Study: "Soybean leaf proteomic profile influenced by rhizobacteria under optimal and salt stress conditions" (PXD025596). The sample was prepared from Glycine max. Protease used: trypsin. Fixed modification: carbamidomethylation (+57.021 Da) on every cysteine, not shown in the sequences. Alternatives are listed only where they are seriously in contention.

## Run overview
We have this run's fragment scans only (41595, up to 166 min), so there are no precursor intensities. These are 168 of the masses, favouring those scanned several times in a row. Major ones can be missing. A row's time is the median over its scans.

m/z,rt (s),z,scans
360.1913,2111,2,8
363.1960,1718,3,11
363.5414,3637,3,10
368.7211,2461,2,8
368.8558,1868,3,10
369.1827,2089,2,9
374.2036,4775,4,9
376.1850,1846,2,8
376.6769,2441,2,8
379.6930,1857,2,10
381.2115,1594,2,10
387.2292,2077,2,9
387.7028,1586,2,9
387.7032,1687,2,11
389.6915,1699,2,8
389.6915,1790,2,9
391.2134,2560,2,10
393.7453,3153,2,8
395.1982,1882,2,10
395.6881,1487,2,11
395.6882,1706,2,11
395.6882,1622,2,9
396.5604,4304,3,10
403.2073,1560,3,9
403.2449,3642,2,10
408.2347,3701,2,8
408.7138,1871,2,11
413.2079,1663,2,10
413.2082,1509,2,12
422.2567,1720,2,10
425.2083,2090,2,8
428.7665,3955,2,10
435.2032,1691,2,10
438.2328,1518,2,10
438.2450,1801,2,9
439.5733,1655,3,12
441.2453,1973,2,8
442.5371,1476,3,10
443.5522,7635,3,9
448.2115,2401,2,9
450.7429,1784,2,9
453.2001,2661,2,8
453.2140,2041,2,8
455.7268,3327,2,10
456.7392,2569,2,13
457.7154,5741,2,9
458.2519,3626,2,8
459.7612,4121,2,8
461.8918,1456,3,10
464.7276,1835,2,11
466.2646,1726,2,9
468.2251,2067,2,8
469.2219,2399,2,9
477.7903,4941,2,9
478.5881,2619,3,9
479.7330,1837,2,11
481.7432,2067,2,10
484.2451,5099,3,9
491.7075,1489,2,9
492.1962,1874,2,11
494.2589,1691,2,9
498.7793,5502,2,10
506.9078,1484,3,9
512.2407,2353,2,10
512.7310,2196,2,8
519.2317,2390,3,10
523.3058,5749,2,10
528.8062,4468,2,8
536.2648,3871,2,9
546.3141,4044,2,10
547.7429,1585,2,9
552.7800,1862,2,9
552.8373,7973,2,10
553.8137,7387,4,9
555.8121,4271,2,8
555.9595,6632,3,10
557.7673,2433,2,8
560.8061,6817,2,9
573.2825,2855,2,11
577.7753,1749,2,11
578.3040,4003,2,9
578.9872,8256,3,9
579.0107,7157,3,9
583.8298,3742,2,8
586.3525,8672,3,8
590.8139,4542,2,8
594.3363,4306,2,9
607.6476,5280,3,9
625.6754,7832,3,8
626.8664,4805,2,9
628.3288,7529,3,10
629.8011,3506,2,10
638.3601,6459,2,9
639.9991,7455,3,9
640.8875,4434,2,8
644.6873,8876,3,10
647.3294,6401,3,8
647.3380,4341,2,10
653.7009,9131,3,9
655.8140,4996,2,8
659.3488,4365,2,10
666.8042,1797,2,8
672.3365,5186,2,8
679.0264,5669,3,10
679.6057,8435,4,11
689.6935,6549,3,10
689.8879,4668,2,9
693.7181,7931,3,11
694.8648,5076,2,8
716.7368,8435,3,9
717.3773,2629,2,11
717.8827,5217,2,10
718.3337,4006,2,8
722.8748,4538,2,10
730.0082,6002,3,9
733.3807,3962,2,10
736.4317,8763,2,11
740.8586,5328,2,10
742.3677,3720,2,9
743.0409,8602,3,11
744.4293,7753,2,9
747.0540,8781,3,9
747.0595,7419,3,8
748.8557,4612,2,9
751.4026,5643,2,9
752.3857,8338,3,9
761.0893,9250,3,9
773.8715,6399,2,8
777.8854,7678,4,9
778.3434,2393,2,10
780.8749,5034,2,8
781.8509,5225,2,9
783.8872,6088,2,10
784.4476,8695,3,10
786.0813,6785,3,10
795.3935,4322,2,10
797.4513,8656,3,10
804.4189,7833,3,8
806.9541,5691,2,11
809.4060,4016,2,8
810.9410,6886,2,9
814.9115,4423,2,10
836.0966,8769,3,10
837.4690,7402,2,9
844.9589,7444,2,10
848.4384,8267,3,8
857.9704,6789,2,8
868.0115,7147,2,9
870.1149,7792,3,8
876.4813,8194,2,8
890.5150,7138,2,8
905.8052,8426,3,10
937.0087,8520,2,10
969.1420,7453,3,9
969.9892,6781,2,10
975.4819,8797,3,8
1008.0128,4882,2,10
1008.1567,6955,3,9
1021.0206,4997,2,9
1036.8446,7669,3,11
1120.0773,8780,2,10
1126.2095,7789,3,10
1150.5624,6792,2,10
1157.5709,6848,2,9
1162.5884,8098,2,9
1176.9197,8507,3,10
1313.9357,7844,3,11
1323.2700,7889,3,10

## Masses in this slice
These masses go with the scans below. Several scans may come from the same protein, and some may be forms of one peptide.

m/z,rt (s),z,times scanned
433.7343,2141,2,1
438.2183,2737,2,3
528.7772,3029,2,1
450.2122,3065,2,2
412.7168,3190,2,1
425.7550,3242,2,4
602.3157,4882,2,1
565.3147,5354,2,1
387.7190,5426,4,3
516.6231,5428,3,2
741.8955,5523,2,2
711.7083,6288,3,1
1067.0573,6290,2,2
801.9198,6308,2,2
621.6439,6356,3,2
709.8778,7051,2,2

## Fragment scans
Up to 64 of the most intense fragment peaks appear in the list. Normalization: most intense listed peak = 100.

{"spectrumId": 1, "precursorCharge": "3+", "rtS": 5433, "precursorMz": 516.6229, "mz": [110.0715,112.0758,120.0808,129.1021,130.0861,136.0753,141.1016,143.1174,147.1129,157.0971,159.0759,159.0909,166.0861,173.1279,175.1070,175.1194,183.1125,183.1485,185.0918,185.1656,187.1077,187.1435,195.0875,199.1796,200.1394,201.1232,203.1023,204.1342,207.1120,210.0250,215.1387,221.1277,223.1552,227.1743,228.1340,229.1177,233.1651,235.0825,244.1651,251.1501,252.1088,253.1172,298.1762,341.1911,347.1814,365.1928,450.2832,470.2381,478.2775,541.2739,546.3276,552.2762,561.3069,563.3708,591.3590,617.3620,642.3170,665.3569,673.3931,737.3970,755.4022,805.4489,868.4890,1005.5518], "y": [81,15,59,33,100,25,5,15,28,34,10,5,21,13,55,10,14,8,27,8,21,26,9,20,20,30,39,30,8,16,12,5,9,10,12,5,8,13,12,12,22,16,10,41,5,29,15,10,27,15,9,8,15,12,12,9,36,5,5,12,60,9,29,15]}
Ion assignments: Imm-H = 110.07 | y1-H2O = 129.10 | y1-NH3 = 130.09 | y1 = 147.11 | a2 = 175.11 | b2-H2O = 185.09 | y2-NH3 = 187.11 | internal TL-CO = 187.14 | internal HG = 195.09 | internal LL-CO = 199.18 | internal LN-CO = 200.14 | b2 = 203.10 | y2 = 204.13 | internal TL = 215.14 | internal HI-CO = 223.16 | internal LL = 227.17 | internal LN = 228.13 | internal HI = 251.15 | internal NH = 252.11 | b3-H2O = 298.18 | y3 = 341.19 | internal LNH = 365.19 | y4 = 470.24 | internal LLNH = 478.28 | y5 = 541.27 | y6 = 642.32 | y12²⁺ = 673.39 | y7-H2O = 737.40 | y7 = 755.40 | y8 = 868.49 | y9 = 1005.55
Candidate: TTLLNHILTAEHGK (confident)

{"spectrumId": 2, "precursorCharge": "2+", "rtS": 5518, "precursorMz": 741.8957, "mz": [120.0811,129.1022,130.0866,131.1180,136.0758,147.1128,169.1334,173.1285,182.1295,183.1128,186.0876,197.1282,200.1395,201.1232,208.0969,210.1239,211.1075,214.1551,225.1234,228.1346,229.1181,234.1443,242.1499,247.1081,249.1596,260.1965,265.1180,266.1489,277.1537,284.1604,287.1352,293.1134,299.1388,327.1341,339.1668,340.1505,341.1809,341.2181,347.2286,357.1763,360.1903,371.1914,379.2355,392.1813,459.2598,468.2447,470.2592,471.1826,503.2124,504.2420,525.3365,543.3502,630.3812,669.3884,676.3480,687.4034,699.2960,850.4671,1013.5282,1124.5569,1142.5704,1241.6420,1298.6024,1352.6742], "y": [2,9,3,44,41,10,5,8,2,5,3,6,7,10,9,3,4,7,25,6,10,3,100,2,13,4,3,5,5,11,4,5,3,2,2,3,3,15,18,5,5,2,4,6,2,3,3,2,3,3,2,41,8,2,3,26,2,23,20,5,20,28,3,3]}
Ion assignments: y1-H2O = 129.10 | y1-NH3 = 130.09 | Imm-Y = 136.08 | y1 = 147.11 | internal PV-CO = 169.13 | internal SL-CO = 173.13 | internal SL-H2O = 183.11 | internal PV = 197.13 | internal QV-CO = 200.14 | internal SL = 201.12 | internal VE-H2O = 211.11 | a2 = 214.16 | b2-NH3 = 225.12 | internal QV = 228.13 | internal VE = 229.12 | b2 = 242.15 | y2 = 260.20 | internal EY-CO = 265.12 | internal SPV-H2O = 266.15 | internal SPV = 284.16 | internal EY = 293.11 | internal YY-CO = 299.14 | internal YY = 327.13 | internal QVE-H2O = 339.17 | internal GSPV = 341.18 | b3 = 341.22 | y3 = 347.23 | internal QVE = 357.18 | internal SPVS = 371.19 | internal VEY = 392.18 | b4 = 470.26 | y5-H2O = 525.34 | y5 = 543.35 | y6 = 630.38 | y7-H2O = 669.39 | y12-H2O²⁺ = 676.35 | y7 = 687.40 | y8 = 850.47 | y9 = 1013.53 | y10-H2O = 1124.56 | y10 = 1142.57 | y11 = 1241.64 | y12-NH3 = 1352.67
Candidate: IQVEYYGSPVSLK (confident)

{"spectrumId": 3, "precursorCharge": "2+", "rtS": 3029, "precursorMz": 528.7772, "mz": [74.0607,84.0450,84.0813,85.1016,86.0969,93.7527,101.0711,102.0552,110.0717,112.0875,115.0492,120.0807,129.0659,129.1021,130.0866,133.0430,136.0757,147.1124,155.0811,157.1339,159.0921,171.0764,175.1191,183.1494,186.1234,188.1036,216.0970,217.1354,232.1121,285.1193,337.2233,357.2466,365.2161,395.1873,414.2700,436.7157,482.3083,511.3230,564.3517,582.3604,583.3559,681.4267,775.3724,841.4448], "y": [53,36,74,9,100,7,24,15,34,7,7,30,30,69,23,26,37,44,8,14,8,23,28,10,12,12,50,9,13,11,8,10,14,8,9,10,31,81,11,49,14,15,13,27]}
Ion assignments: a1 = 74.06 | Imm-K-NH3 = 84.08 | Imm-L/I = 86.10 | y1-H2O = 129.10 | y1-NH3 = 130.09 | Imm-C(cam) = 133.04 | y1 = 147.11 | internal PG = 155.08 | a2 = 188.10 | b2 = 216.10 | y3 = 357.25 | internal PGPI = 365.22 | y4 = 414.27 | y5 = 511.32 | y6 = 582.36 | y7 = 681.43
Candidate: TNCVAPGPIK (confident)

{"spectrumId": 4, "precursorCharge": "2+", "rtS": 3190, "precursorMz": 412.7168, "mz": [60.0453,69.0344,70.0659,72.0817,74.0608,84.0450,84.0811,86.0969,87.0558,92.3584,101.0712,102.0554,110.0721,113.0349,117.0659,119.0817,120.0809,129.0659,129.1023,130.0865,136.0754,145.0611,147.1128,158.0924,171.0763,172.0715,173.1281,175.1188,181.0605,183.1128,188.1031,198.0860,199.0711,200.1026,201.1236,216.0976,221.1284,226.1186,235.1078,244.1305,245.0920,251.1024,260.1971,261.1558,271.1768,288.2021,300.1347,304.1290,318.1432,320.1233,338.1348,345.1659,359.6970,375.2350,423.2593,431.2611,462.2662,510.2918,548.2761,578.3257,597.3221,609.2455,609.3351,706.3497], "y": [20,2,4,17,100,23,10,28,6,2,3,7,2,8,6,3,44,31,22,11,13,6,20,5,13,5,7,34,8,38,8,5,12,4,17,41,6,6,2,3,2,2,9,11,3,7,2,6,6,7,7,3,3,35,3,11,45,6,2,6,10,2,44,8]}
Ion assignments: Imm-S = 60.05 | a1 = 74.06 | Imm-L/I = 86.10 | Imm-N = 87.06 | Imm-F = 120.08 | y1-NH3 = 158.09 | internal SI-CO = 173.13 | y1 = 175.12 | internal SI-H2O = 183.11 | a2 = 188.10 | b2-H2O = 198.09 | b2-NH3 = 199.07 | internal SI = 201.12 | b2 = 216.10 | internal FS = 235.11 | y2-NH3 = 271.18 | y2 = 288.20 | y3 = 375.24 | y4 = 462.27 | y5 = 609.34 | y6-NH3 = 706.35
Candidate: TNFSSIR (confident)

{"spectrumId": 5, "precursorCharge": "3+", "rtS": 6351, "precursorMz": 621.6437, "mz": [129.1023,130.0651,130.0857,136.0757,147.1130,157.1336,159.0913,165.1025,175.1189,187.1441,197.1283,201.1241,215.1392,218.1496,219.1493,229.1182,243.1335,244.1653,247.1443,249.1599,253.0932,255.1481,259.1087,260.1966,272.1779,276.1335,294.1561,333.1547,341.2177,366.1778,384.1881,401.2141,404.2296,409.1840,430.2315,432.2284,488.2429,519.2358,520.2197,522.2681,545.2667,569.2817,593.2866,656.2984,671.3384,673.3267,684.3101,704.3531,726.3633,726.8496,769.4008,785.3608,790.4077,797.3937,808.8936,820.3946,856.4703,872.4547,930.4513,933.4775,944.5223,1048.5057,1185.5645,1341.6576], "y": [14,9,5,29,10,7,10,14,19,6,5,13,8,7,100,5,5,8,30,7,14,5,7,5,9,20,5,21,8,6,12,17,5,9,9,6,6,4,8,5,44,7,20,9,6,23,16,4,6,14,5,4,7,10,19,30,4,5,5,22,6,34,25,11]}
Ion assignments: y1 = 175.12 | internal DI-CO = 201.12 | a2 = 219.15 | internal DI = 229.12 | b2 = 247.14 | internal HD = 253.09 | internal FQ = 276.13 | internal GVH = 294.16 | internal FQG = 333.15 | internal HDI = 366.18 | y3-NH3 = 384.19 | y3 = 401.21 | internal GVHD = 409.18 | y4 = 488.24 | b4 = 522.27 | y5 = 545.27 | y10²⁺ = 593.29 | y6-NH3 = 656.30 | y6 = 673.33 | y13-NH3²⁺ = 726.85 | y14²⁺ = 808.89 | y7 = 820.39 | b8 = 930.45 | y8 = 933.48 | y9 = 1048.51 | y10 = 1185.56 | y12 = 1341.66
Candidate: FVFQGVHDIFQGSPER (confident)

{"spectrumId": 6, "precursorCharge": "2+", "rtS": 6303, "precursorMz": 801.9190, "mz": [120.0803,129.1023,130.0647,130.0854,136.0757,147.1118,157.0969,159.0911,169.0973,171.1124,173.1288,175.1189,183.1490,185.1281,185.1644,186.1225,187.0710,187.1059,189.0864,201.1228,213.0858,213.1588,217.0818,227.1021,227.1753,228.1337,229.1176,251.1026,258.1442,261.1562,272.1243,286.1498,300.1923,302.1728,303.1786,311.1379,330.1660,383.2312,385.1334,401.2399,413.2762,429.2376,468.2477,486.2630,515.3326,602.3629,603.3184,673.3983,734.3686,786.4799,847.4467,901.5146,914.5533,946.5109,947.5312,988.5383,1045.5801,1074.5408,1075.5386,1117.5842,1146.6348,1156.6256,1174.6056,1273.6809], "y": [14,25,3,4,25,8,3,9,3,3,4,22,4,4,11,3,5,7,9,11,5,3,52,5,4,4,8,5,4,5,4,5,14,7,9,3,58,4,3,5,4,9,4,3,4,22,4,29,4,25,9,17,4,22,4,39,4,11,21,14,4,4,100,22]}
Ion assignments: internal VG-CO = 129.10 | internal VG = 157.10 | internal SL-CO = 173.13 | y1 = 175.12 | internal IA = 185.13 | internal LV-CO = 185.16 | internal GE = 187.07 | a2 = 189.09 | internal SL = 201.12 | internal LV = 213.16 | b2 = 217.08 | internal VQ = 228.13 | internal DL = 229.12 | y2-NH3 = 286.15 | internal SLV = 300.19 | a3 = 302.17 | y2 = 303.18 | b3 = 330.17 | a4 = 401.24 | b4 = 429.24 | b5-H2O = 468.25 | b5 = 486.26 | y4 = 515.33 | y5 = 602.36 | y6 = 673.40 | y7 = 786.48 | y8 = 901.51 | y9 = 988.54 | y10 = 1117.58 | y11 = 1174.61 | y12 = 1273.68
Candidate: TDLVGESDIASLVQR (confident)

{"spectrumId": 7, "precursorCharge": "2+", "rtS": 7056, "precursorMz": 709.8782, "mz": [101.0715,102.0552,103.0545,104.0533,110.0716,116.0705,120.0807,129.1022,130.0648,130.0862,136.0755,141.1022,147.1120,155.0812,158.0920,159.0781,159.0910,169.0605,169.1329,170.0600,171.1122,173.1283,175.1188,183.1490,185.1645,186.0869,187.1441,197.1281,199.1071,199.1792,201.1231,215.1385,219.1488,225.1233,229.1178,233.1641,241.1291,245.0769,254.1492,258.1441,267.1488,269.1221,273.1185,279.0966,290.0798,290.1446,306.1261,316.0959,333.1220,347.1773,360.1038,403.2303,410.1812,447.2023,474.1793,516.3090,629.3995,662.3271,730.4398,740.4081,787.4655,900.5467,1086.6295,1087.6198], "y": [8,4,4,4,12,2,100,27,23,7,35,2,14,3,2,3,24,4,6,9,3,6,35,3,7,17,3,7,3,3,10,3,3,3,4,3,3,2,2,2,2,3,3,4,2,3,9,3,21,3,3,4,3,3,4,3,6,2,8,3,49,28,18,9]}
Ion assignments: Imm-M = 104.05 | a2 = 158.09 | Imm-W = 159.09 | b2-NH3 = 169.06 | y1 = 175.12 | b2 = 186.09 | b3-CH4SO = 269.12 | y2-NH3 = 273.12 | y2 = 290.14 | b3-NH3 = 316.10 | b3 = 333.12 | y3 = 403.23 | internal M[+15.9949]WL = 447.20 | y4 = 516.31 | y5 = 629.40 | y6 = 730.44 | y7 = 787.47 | y8 = 900.55 | y9 = 1086.63
Candidate: ANM[+15.9949]WLGTLLLDR (confident)

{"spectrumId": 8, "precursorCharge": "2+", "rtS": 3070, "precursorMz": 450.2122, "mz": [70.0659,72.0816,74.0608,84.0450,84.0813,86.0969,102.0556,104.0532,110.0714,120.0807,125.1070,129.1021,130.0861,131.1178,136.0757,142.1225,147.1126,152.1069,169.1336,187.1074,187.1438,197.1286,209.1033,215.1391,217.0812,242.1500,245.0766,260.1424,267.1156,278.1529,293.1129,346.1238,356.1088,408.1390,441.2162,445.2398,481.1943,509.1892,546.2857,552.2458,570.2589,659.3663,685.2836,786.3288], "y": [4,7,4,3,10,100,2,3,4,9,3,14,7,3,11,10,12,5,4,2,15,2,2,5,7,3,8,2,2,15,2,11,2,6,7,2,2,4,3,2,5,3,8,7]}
Ion assignments: Imm-T = 74.06 | Imm-E-H2O = 84.05 | Imm-K-NH3 = 84.08 | Imm-L/I = 86.10 | Imm-E = 102.06 | Imm-M = 104.05 | y1-H2O = 129.10 | y1-NH3 = 130.09 | Imm-Y = 136.08 | y1 = 147.11 | a2 = 187.14 | b2-H2O = 197.13 | b2 = 215.14 | internal TD = 217.08 | internal DE = 245.08 | y2-H2O = 260.14 | y2 = 278.15 | internal EY = 293.11 | internal TDE = 346.12 | internal DEY = 408.14 | y3 = 441.22 | internal TDEY = 509.19 | y4-H2O = 552.25 | y4 = 570.26 | y5 = 685.28 | y6 = 786.33
Candidate: LTDEYMK (confident)

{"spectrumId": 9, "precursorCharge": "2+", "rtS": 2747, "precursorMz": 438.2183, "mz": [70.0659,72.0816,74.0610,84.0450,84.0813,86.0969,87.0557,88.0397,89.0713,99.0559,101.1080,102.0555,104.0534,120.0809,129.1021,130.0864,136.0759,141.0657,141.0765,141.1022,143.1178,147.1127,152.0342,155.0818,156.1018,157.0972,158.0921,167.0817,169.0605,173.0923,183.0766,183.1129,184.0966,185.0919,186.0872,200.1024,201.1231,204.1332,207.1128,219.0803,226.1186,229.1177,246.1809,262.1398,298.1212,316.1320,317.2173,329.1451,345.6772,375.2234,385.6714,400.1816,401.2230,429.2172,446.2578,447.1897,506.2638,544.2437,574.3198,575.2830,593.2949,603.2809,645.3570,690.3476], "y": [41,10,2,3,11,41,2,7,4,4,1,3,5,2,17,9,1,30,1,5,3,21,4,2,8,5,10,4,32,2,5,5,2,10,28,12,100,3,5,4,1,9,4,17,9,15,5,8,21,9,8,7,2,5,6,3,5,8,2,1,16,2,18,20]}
Ion assignments: Imm-P = 70.07 | Imm-K-NH3 = 84.08 | Imm-L/I = 86.10 | Imm-N = 87.06 | Imm-D = 88.04 | Imm-K = 101.11 | Imm-M = 104.05 | y1-H2O = 129.10 | y1-NH3 = 130.09 | y1 = 147.11 | internal PS-CO = 157.10 | a2 = 158.09 | internal PS-H2O = 167.08 | b2-NH3 = 169.06 | internal PS = 185.09 | b2 = 186.09 | internal SM = 219.08 | y2 = 262.14 | internal PSM-H2O = 298.12 | internal PSM = 316.13 | y6²⁺ = 345.68 | y3 = 375.22 | precursor-H2O²⁺ = 429.22 | internal SMLD = 447.19 | y4 = 506.26 | internal PSMLD = 544.24 | y5-H2O = 575.28 | y5 = 593.29 | y6 = 690.35
Candidate: ANPSMLDK (probable)
Probable co-eluting peptide: DIAQEAVK, 2+, precursor 437.24. Ions: b2 = 229.12 | y2 = 246.18 | y3 = 317.22 | y4 = 446.26 | y5 = 574.32 | y6 = 645.36

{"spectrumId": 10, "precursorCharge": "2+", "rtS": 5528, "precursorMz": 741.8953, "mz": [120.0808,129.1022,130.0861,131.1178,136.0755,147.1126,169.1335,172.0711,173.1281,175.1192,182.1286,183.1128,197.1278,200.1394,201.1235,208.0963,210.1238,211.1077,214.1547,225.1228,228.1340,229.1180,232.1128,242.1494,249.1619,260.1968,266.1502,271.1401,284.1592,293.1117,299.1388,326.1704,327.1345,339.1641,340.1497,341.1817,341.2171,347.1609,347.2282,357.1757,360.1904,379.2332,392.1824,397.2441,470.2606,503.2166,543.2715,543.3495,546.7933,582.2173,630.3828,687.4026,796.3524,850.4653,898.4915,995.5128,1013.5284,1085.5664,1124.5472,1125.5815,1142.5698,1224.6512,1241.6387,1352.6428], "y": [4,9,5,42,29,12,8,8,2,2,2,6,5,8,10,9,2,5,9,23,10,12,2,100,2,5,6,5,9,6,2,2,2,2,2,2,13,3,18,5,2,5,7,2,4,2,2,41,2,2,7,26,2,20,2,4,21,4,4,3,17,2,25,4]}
Same precursor as scan 2 and at about the same time. The peaks in common include that scan's y3, y5, y6, y7, y8, y9, y10 and y11.
Ion assignments: y1-H2O = 129.10 | y1-NH3 = 130.09 | Imm-Y = 136.08 | y1 = 147.11 | internal PV-CO = 169.13 | internal SL-CO = 173.13 | internal SL-H2O = 183.11 | internal PV = 197.13 | internal QV-CO = 200.14 | internal SL = 201.12 | internal VE-H2O = 211.11 | a2 = 214.15 | b2-NH3 = 225.12 | internal QV = 228.13 | internal VE = 229.12 | b2 = 242.15 | y2 = 260.20 | internal SPV-H2O = 266.15 | internal SPV = 284.16 | internal EY = 293.11 | internal YY-CO = 299.14 | internal YY = 327.13 | internal QVE-H2O = 339.16 | internal GSPV = 341.18 | b3 = 341.22 | y3 = 347.23 | internal QVE = 357.18 | internal VEY = 392.18 | internal PVSL = 397.24 | b4 = 470.26 | y5 = 543.35 | y6 = 630.38 | y7 = 687.40 | y8 = 850.47 | y9-H2O = 995.51 | y9 = 1013.53 | y10 = 1142.57 | y11 = 1241.64
Candidate: IQVEYYGSPVSLK (confident)

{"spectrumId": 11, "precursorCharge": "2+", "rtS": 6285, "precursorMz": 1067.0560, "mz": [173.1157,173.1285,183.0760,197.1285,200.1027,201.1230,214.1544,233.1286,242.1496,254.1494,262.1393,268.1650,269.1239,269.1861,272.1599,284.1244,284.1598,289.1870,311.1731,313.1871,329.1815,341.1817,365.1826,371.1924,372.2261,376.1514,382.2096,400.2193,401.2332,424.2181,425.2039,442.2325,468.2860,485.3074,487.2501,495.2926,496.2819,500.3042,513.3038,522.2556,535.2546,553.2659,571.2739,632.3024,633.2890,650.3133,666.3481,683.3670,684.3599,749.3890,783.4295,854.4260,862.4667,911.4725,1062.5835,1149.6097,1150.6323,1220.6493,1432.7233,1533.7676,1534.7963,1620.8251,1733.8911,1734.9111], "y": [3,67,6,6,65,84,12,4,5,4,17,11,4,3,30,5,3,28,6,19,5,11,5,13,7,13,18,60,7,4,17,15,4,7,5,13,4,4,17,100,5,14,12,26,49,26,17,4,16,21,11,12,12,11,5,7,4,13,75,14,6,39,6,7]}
Ion assignments: a2 = 173.13 | internal AQ = 200.10 | b2 = 201.12 | internal QI-CO = 214.15 | internal QI = 242.15 | b3-H2O = 254.15 | y2 = 262.14 | b3 = 272.16 | internal PDA = 284.12 | internal QIS-H2O = 311.17 | internal IAQ = 313.19 | internal QIS = 329.18 | a4 = 372.23 | internal PYD = 376.15 | b4-H2O = 382.21 | b4 = 400.22 | y3 = 425.20 | a5 = 485.31 | b5-H2O = 495.29 | b5-NH3 = 496.28 | b5 = 513.30 | y4 = 522.26 | internal PDASSL = 571.27 | y5-H2O = 632.30 | y5-NH3 = 633.29 | y5 = 650.31 | b7-H2O = 683.37 | b7-NH3 = 684.36 | y6 = 749.39 | y7 = 862.47 | y9 = 1062.58 | y10 = 1149.61 | y11 = 1220.65 | y13 = 1432.72 | y14 = 1533.77 | y15 = 1620.83 | y16 = 1733.89
Candidate: SIAQISTPDASSLLVQPYDK (confident)

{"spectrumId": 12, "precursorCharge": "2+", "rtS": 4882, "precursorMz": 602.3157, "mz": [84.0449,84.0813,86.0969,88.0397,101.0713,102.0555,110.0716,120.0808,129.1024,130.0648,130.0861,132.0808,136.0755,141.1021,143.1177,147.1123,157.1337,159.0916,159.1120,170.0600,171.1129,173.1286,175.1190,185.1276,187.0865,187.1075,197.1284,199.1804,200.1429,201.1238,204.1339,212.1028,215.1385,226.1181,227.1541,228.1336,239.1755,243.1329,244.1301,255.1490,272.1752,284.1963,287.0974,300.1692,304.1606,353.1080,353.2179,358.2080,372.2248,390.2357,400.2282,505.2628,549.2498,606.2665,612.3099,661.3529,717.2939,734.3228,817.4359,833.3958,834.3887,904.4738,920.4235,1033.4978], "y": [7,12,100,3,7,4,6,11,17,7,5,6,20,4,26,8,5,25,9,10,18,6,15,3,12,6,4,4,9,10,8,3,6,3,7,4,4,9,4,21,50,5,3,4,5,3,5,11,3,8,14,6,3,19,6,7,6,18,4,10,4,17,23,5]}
Ion assignments: Imm-E-H2O = 84.04 | Imm-L/I = 86.10 | Imm-Q = 101.07 | Imm-E = 102.06 | a2 = 143.12 | b2 = 171.11 | y1 = 175.12 | b3 = 284.20 | y2 = 304.16 | b4-H2O = 353.22 | y4 = 549.25 | y5 = 606.27 | y6-NH3 = 717.29 | y6 = 734.32 | y7 = 833.40 | y8 = 920.42 | y9 = 1033.50
Candidate: GLLSVQGMNER (probable)
Probable co-eluting peptide: WISGVGVDSVGK, 2+, precursor 602.32. Ions: y1 = 147.11 | y2 = 204.13 | b2 = 300.17 | y4 = 390.24 | y5 = 505.26 | y7 = 661.35 | y9 = 817.44 | y10 = 904.47

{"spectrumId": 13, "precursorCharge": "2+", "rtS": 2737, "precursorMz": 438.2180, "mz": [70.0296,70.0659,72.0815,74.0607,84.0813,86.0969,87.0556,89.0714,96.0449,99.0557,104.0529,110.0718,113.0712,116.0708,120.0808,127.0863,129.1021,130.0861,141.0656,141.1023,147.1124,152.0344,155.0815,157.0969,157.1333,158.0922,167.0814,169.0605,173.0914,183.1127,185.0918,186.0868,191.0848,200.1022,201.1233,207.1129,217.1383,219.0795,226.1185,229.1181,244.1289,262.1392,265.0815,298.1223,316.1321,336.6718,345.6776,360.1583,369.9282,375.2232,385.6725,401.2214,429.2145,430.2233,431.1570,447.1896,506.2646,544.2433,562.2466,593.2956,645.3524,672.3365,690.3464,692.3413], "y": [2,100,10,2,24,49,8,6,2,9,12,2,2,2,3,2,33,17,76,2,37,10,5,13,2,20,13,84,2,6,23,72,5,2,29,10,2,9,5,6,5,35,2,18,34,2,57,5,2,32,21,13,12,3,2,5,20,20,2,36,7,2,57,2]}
The same precursor as scan 9 and at about the same time. The peaks in common include that scan's b2, y1, y2, y3, y4, y5, y6 and y6²⁺.
Ion assignments: Imm-P = 70.07 | Imm-K-NH3 = 84.08 | Imm-L/I = 86.10 | Imm-N = 87.06 | Imm-M = 104.05 | y1-H2O = 129.10 | y1-NH3 = 130.09 | y1 = 147.11 | internal PS-CO = 157.10 | a2 = 158.09 | internal PS-H2O = 167.08 | b2-NH3 = 169.06 | internal PS = 185.09 | b2 = 186.09 | internal SM-CO = 191.08 | internal LD-CO = 201.12 | internal SM = 219.08 | internal LD = 229.12 | y2-H2O = 244.13 | y2 = 262.14 | internal PSM-H2O = 298.12 | internal PSM = 316.13 | y6-H2O²⁺ = 336.67 | y6²⁺ = 345.68 | internal MLD = 360.16 | y3 = 375.22 | precursor-H2O²⁺ = 429.21 | internal SMLD = 447.19 | y4 = 506.26 | internal PSMLD = 544.24 | y5 = 593.30 | y6-H2O = 672.34 | y6 = 690.35
Candidate: ANPSMLDK (confident)

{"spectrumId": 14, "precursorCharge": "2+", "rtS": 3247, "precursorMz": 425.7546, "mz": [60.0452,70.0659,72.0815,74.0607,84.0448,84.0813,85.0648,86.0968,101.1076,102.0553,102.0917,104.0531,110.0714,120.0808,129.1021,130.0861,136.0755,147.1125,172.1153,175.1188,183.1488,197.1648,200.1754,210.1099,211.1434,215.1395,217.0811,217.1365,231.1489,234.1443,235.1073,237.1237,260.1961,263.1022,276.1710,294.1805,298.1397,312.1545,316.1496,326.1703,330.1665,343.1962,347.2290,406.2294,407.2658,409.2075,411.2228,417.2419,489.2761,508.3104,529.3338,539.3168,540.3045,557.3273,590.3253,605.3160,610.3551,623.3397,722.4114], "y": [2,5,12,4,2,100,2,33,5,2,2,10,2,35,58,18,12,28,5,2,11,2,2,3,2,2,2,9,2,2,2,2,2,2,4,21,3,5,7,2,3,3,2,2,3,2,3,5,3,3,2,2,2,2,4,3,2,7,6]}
Ion assignments: Imm-V = 72.08 | Imm-T = 74.06 | Imm-K-NH3 = 84.08 | Imm-L/I = 86.10 | a1 = 101.11 | Imm-F = 120.08 | y1-H2O = 129.10 | y1-NH3 = 130.09 | y1 = 147.11 | a2 = 200.18 | b2-NH3 = 211.14 | y2-H2O = 276.17 | y2 = 294.18 | internal VDT-H2O = 298.14 | internal DTI-H2O = 312.15 | internal VDT = 316.15 | b3-NH3 = 326.17 | internal DTI = 330.17 | b3 = 343.20 | y3 = 407.27 | precursor-NH3²⁺ = 417.24 | y4 = 508.31 | a5 = 529.33 | b5-H2O = 539.32 | b5-NH3 = 540.30 | b5 = 557.33 | y5 = 623.34 | y6 = 722.41
Candidate: KVDTIFK (confident)

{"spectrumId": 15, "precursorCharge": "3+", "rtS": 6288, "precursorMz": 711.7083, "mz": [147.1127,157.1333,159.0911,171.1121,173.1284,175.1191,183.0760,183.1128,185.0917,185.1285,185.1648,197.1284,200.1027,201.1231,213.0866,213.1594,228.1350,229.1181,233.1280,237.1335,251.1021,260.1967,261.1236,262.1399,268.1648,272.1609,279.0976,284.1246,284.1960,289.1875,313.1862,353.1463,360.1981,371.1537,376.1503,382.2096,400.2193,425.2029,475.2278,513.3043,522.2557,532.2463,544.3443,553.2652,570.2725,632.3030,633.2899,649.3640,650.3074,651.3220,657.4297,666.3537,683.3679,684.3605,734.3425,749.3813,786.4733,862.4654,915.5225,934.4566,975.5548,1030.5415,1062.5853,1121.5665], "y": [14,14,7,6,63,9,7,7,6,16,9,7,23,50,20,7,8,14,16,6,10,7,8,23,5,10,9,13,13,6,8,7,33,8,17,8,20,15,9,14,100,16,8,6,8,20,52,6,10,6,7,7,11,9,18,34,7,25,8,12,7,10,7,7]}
The same neutral mass as scan 11, at another charge and at about the same time. Recurring here: that scan's b5, y2, y3, y4, y5, y6, y7 and y9.
Ion assignments: y1 = 147.11 | internal IA-CO = 157.13 | a2 = 173.13 | b2-H2O = 183.11 | internal PD-CO = 185.09 | internal IA = 185.13 | internal LV-CO = 185.16 | internal AQ = 200.10 | b2 = 201.12 | internal PD = 213.09 | internal LV = 213.16 | internal VQ = 228.14 | internal PY-CO = 233.13 | internal YD-CO = 251.10 | internal PY = 261.12 | y2 = 262.14 | b3 = 272.16 | internal YD = 279.10 | internal PDA = 284.12 | internal IAQ = 313.19 | internal PDAS = 371.15 | internal PYD = 376.15 | b4-H2O = 382.21 | b4 = 400.22 | y3 = 425.20 | b5 = 513.30 | y4 = 522.26 | y5-H2O = 632.30 | y5-NH3 = 633.29 | y5 = 650.31 | b7-H2O = 683.37 | b7-NH3 = 684.36 | y6 = 749.38 | y7 = 862.47 | y8 = 975.55 | y9 = 1062.59
Candidate: SIAQISTPDASSLLVQPYDK (confident)

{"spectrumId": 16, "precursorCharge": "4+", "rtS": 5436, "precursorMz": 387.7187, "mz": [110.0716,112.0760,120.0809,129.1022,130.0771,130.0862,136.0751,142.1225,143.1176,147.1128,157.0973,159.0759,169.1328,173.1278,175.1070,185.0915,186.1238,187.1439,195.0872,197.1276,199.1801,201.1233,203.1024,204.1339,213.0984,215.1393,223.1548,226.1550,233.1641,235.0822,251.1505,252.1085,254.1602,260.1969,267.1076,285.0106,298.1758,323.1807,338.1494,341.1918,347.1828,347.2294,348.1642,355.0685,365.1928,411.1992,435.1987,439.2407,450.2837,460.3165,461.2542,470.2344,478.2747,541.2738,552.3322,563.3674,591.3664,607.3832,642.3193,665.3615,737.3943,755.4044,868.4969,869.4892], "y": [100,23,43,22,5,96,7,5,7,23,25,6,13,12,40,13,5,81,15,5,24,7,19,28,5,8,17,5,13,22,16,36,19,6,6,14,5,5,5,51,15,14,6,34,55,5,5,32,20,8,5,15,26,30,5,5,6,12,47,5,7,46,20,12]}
Same neutral mass as scan 1, at another charge and at about the same time. Shared peaks include that scan's b2, y1, y2, y3, y4, y5, y6 and y7.
Ion assignments: Imm-H = 110.07 | y1-H2O = 129.10 | y1-NH3 = 130.09 | y1 = 147.11 | a2 = 175.11 | b2-H2O = 185.09 | y2-H2O = 186.12 | internal TL-CO = 187.14 | internal HG = 195.09 | internal TL-H2O = 197.13 | b2 = 203.10 | y2 = 204.13 | internal TL = 215.14 | internal HI-CO = 223.15 | internal HI = 251.15 | internal NH = 252.11 | internal EH = 267.11 | b3-H2O = 298.18 | y3-H2O = 323.18 | y3 = 341.19 | internal LNH = 365.19 | y4 = 470.23 | internal LLNH = 478.27 | y5 = 541.27 | y6 = 642.32 | y7-H2O = 737.39 | y7 = 755.40
Candidate: TTLLNHILTAEHGK (confident)

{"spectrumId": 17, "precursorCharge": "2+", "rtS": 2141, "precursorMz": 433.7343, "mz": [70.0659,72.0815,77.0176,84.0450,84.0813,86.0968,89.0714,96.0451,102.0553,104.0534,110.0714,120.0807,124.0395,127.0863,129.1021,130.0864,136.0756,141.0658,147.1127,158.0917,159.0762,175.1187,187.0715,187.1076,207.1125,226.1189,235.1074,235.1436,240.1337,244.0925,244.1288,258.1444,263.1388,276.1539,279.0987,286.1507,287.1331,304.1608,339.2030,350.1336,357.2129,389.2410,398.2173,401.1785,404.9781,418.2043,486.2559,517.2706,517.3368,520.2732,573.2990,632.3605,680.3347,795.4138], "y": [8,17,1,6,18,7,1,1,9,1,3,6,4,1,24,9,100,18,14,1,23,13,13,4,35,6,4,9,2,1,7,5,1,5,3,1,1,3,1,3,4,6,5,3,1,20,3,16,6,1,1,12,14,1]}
Ion assignments: Imm-E-H2O = 84.05 | Imm-K-NH3 = 84.08 | Imm-L/I = 86.10 | Imm-E = 102.06 | y1-H2O = 129.10 | y1-NH3 = 130.09 | Imm-Y = 136.08 | y1 = 147.11 | a2 = 207.11 | b2 = 235.11 | internal DK = 244.13 | y2-H2O = 258.14 | y2 = 276.15 | internal YD = 279.10 | b3 = 350.13 | internal DKL = 357.21 | y3 = 389.24 | y6²⁺ = 398.22 | internal DKLE = 486.26 | y4 = 517.34 | internal YDKL = 520.27 | b5-H2O = 573.30 | y5 = 632.36 | y6 = 795.41
Candidate: AYDKLEK (confident)

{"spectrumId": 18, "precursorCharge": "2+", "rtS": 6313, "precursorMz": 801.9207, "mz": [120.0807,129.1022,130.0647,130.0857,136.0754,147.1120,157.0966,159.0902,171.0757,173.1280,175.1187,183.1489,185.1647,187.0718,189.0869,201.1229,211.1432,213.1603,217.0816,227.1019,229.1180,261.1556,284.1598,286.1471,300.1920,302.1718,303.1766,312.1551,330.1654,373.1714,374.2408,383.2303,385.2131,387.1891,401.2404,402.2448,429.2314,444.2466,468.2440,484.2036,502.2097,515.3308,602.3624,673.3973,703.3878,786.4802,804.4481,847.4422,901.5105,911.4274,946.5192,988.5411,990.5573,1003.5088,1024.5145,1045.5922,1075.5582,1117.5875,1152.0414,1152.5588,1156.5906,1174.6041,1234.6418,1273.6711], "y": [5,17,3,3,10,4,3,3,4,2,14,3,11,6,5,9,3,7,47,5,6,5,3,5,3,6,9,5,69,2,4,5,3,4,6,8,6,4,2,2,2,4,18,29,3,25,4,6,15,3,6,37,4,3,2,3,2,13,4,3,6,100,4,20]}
The same precursor as scan 6 and at about the same time. The peaks in common include scan 6's y5, y6, y7, y8, y9, y10, y11 and y12.
Ion assignments: internal VG-CO = 129.10 | internal VG = 157.10 | internal SL-CO = 173.13 | y1 = 175.12 | internal LV-CO = 185.16 | internal GE = 187.07 | a2 = 189.09 | internal SL = 201.12 | internal LV = 213.16 | b2 = 217.08 | internal DL = 229.12 | y2-NH3 = 286.15 | internal SLV = 300.19 | a3 = 302.17 | y2 = 303.18 | b3-H2O = 312.16 | b3 = 330.17 | internal VGES = 373.17 | internal SDIA = 387.19 | a4 = 401.24 | y3 = 402.24 | b4 = 429.23 | b5-H2O = 468.24 | y4 = 515.33 | y5 = 602.36 | y6 = 673.40 | y7 = 786.48 | y8 = 901.51 | y9 = 988.54 | y10 = 1117.59 | y11-H2O = 1156.59 | y11 = 1174.60 | y12 = 1273.67
Candidate: TDLVGESDIASLVQR (confident)

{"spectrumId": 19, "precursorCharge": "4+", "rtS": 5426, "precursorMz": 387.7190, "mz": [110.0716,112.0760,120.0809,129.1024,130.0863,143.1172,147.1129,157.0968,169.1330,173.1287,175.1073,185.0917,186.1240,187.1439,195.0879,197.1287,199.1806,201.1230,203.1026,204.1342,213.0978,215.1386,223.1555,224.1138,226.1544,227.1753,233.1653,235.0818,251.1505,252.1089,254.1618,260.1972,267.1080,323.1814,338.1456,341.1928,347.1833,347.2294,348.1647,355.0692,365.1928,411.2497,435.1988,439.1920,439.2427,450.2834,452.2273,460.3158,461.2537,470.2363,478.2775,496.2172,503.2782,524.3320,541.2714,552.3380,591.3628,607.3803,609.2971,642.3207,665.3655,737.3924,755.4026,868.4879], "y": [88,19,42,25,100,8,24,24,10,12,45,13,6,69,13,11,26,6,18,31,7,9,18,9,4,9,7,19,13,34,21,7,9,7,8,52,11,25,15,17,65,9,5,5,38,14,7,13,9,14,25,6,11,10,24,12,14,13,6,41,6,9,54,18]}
Same neutral mass as scan 1, in a different charge state and at about the same time. Shared peaks include scan 1's y1, y2, y3, y4, y5, y6, y7 and y8.
Ion assignments: Imm-H = 110.07 | y1-H2O = 129.10 | y1-NH3 = 130.09 | y1 = 147.11 | a2 = 175.11 | b2-H2O = 185.09 | y2-H2O = 186.12 | internal TL-CO = 187.14 | internal HG = 195.09 | internal TL-H2O = 197.13 | internal LL-CO = 199.18 | b2 = 203.10 | y2 = 204.13 | internal TL = 215.14 | internal HI-CO = 223.16 | internal NH-CO = 224.11 | internal LL = 227.18 | internal HI = 251.15 | internal NH = 252.11 | internal EH = 267.11 | y3-H2O = 323.18 | internal AEH = 338.15 | y3 = 341.19 | internal LNH = 365.19 | internal TAEH = 439.19 | y4-H2O = 452.23 | y4 = 470.24 | internal LLNH = 478.28 | y9²⁺ = 503.28 | y5 = 541.27 | y6 = 642.32 | y7-H2O = 737.39 | y7 = 755.40 | y8 = 868.49
Candidate: TTLLNHILTAEHGK (confident)

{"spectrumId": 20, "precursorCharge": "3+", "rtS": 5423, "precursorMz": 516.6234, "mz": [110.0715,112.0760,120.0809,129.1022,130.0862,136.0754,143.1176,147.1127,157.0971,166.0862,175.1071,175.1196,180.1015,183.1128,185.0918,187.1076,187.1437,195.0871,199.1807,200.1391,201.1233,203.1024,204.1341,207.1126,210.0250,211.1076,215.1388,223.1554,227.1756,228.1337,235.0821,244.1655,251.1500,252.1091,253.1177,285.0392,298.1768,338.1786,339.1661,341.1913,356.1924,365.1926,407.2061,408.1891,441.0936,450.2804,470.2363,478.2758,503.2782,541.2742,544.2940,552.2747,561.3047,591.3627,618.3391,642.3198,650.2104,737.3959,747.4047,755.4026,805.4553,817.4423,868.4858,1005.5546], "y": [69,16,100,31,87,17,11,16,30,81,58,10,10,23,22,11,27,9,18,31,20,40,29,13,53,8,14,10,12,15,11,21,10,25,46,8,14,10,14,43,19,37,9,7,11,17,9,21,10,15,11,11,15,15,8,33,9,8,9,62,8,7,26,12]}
The same neutral mass as scan 19, at another charge and at about the same time. Shared peaks include scan 19's y2, y3, y4, y5, y6, y7, y8 and y9²⁺.
Ion assignments: Imm-H = 110.07 | y1-H2O = 129.10 | y1-NH3 = 130.09 | y1 = 147.11 | a2 = 175.11 | b2-H2O = 185.09 | y2-NH3 = 187.11 | b2 = 203.10 | y2 = 204.13 | b3-H2O = 298.18 | y3 = 341.19 | internal LNH = 365.19 | y4 = 470.24 | internal LLNH = 478.28 | y9²⁺ = 503.28 | y5 = 541.27 | y6 = 642.32 | y7-H2O = 737.40 | y7 = 755.40 | y8 = 868.49 | y9 = 1005.55
Candidate: TTLLNHILTAEHGK (confident)

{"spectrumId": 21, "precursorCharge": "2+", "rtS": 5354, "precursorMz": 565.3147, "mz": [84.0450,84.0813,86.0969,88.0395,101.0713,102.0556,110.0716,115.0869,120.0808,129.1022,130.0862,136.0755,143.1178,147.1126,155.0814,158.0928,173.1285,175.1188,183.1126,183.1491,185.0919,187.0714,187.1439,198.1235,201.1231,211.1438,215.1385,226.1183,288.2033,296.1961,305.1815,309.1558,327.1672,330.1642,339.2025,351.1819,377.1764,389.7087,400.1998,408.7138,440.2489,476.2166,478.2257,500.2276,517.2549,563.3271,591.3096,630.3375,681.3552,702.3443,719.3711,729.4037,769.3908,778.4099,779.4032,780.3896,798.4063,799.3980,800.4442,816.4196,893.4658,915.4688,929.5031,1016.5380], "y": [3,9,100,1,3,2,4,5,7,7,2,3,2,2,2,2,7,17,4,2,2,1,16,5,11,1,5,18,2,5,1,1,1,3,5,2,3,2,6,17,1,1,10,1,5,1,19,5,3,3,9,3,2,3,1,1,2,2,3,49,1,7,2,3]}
Ion assignments: Imm-Q-NH3 = 84.05 | Imm-L/I = 86.10 | Imm-D = 88.04 | Imm-Q = 101.07 | y1-NH3 = 158.09 | a2 = 173.13 | y1 = 175.12 | b2-H2O = 183.11 | internal IP-CO = 183.15 | internal LT-CO = 187.14 | internal PQ-CO = 198.12 | b2 = 201.12 | internal IP = 211.14 | internal LT = 215.14 | internal PQ = 226.12 | b3-H2O = 296.20 | internal IPQ = 339.20 | y6-H2O²⁺ = 351.18 | y3 = 377.18 | y7-NH3²⁺ = 400.20 | y7²⁺ = 408.71 | internal PQLT = 440.25 | y4 = 478.23 | y5 = 591.31 | y6-NH3 = 702.34 | y6 = 719.37 | y7-H2O = 798.41 | y7-NH3 = 799.40 | y7 = 816.42 | y8 = 929.50 | y9 = 1016.54
Candidate: LSIPQLTSDR (confident)

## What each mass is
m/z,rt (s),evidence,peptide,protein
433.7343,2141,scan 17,AYDKLEK,"Ribosome-recycling factor, chloroplastic (C6TCH7)"
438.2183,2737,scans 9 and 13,ANPSMLDK,"Ribosome-recycling factor, chloroplastic (C6TCH7)"
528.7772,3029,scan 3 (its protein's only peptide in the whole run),TNCVAPGPIK,Uncharacterized protein (A0A0R4J4R5) (rests on one peptide)
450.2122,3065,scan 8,LTDEYMK,"Ribosome-recycling factor, chloroplastic (C6TCH7)"
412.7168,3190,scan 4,TNFSSIR,"Ribosome-recycling factor, chloroplastic (C6TCH7)"
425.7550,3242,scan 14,KVDTIFK,"Ribosome-recycling factor, chloroplastic (C6TCH7)"
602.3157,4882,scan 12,GLLSVQGMNER,CobW C-terminal domain-containing protein (A0A0R0I7G4)
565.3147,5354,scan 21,LSIPQLTSDR,"Ribosome-recycling factor, chloroplastic (C6TCH7)"
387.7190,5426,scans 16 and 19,TTLLNHILTAEHGK,CobW C-terminal domain-containing protein (A0A0R0I7G4)
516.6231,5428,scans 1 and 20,TTLLNHILTAEHGK,CobW C-terminal domain-containing protein (A0A0R0I7G4)
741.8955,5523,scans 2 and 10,IQVEYYGSPVSLK,"Ribosome-recycling factor, chloroplastic (C6TCH7)"
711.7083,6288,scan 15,SIAQISTPDASSLLVQPYDK,"Ribosome-recycling factor, chloroplastic (C6TCH7)"
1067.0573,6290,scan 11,SIAQISTPDASSLLVQPYDK,"Ribosome-recycling factor, chloroplastic (C6TCH7)"
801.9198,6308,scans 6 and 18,TDLVGESDIASLVQR,CobW C-terminal domain-containing protein (A0A0R0I7G4)
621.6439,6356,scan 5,FVFQGVHDIFQGSPER,CobW C-terminal domain-containing protein (A0A0R0I7G4)
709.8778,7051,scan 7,ANM[+15.9949]WLGTLLLDR,CobW C-terminal domain-containing protein (A0A0R0I7G4)

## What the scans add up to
- Scans 1, 5, 6, 7, 12, 16, 18, 19 and 20: 5 peptides of CobW C-terminal domain-containing protein (LOC100820337, A0A0R0I7G4). These scans cover residues 98-111, 246-260, 367-378 and 387-413 of its 446 residues.
- Scans 2, 4, 8, 9, 10, 11, 13, 14, 15, 17 and 21: 8 peptides of Ribosome-recycling factor, chloroplastic (LOC100794560, C6TCH7). These scans cover residues 98-104, 108-148, 176-185, 214-220 and 239-252 of its 261 residues.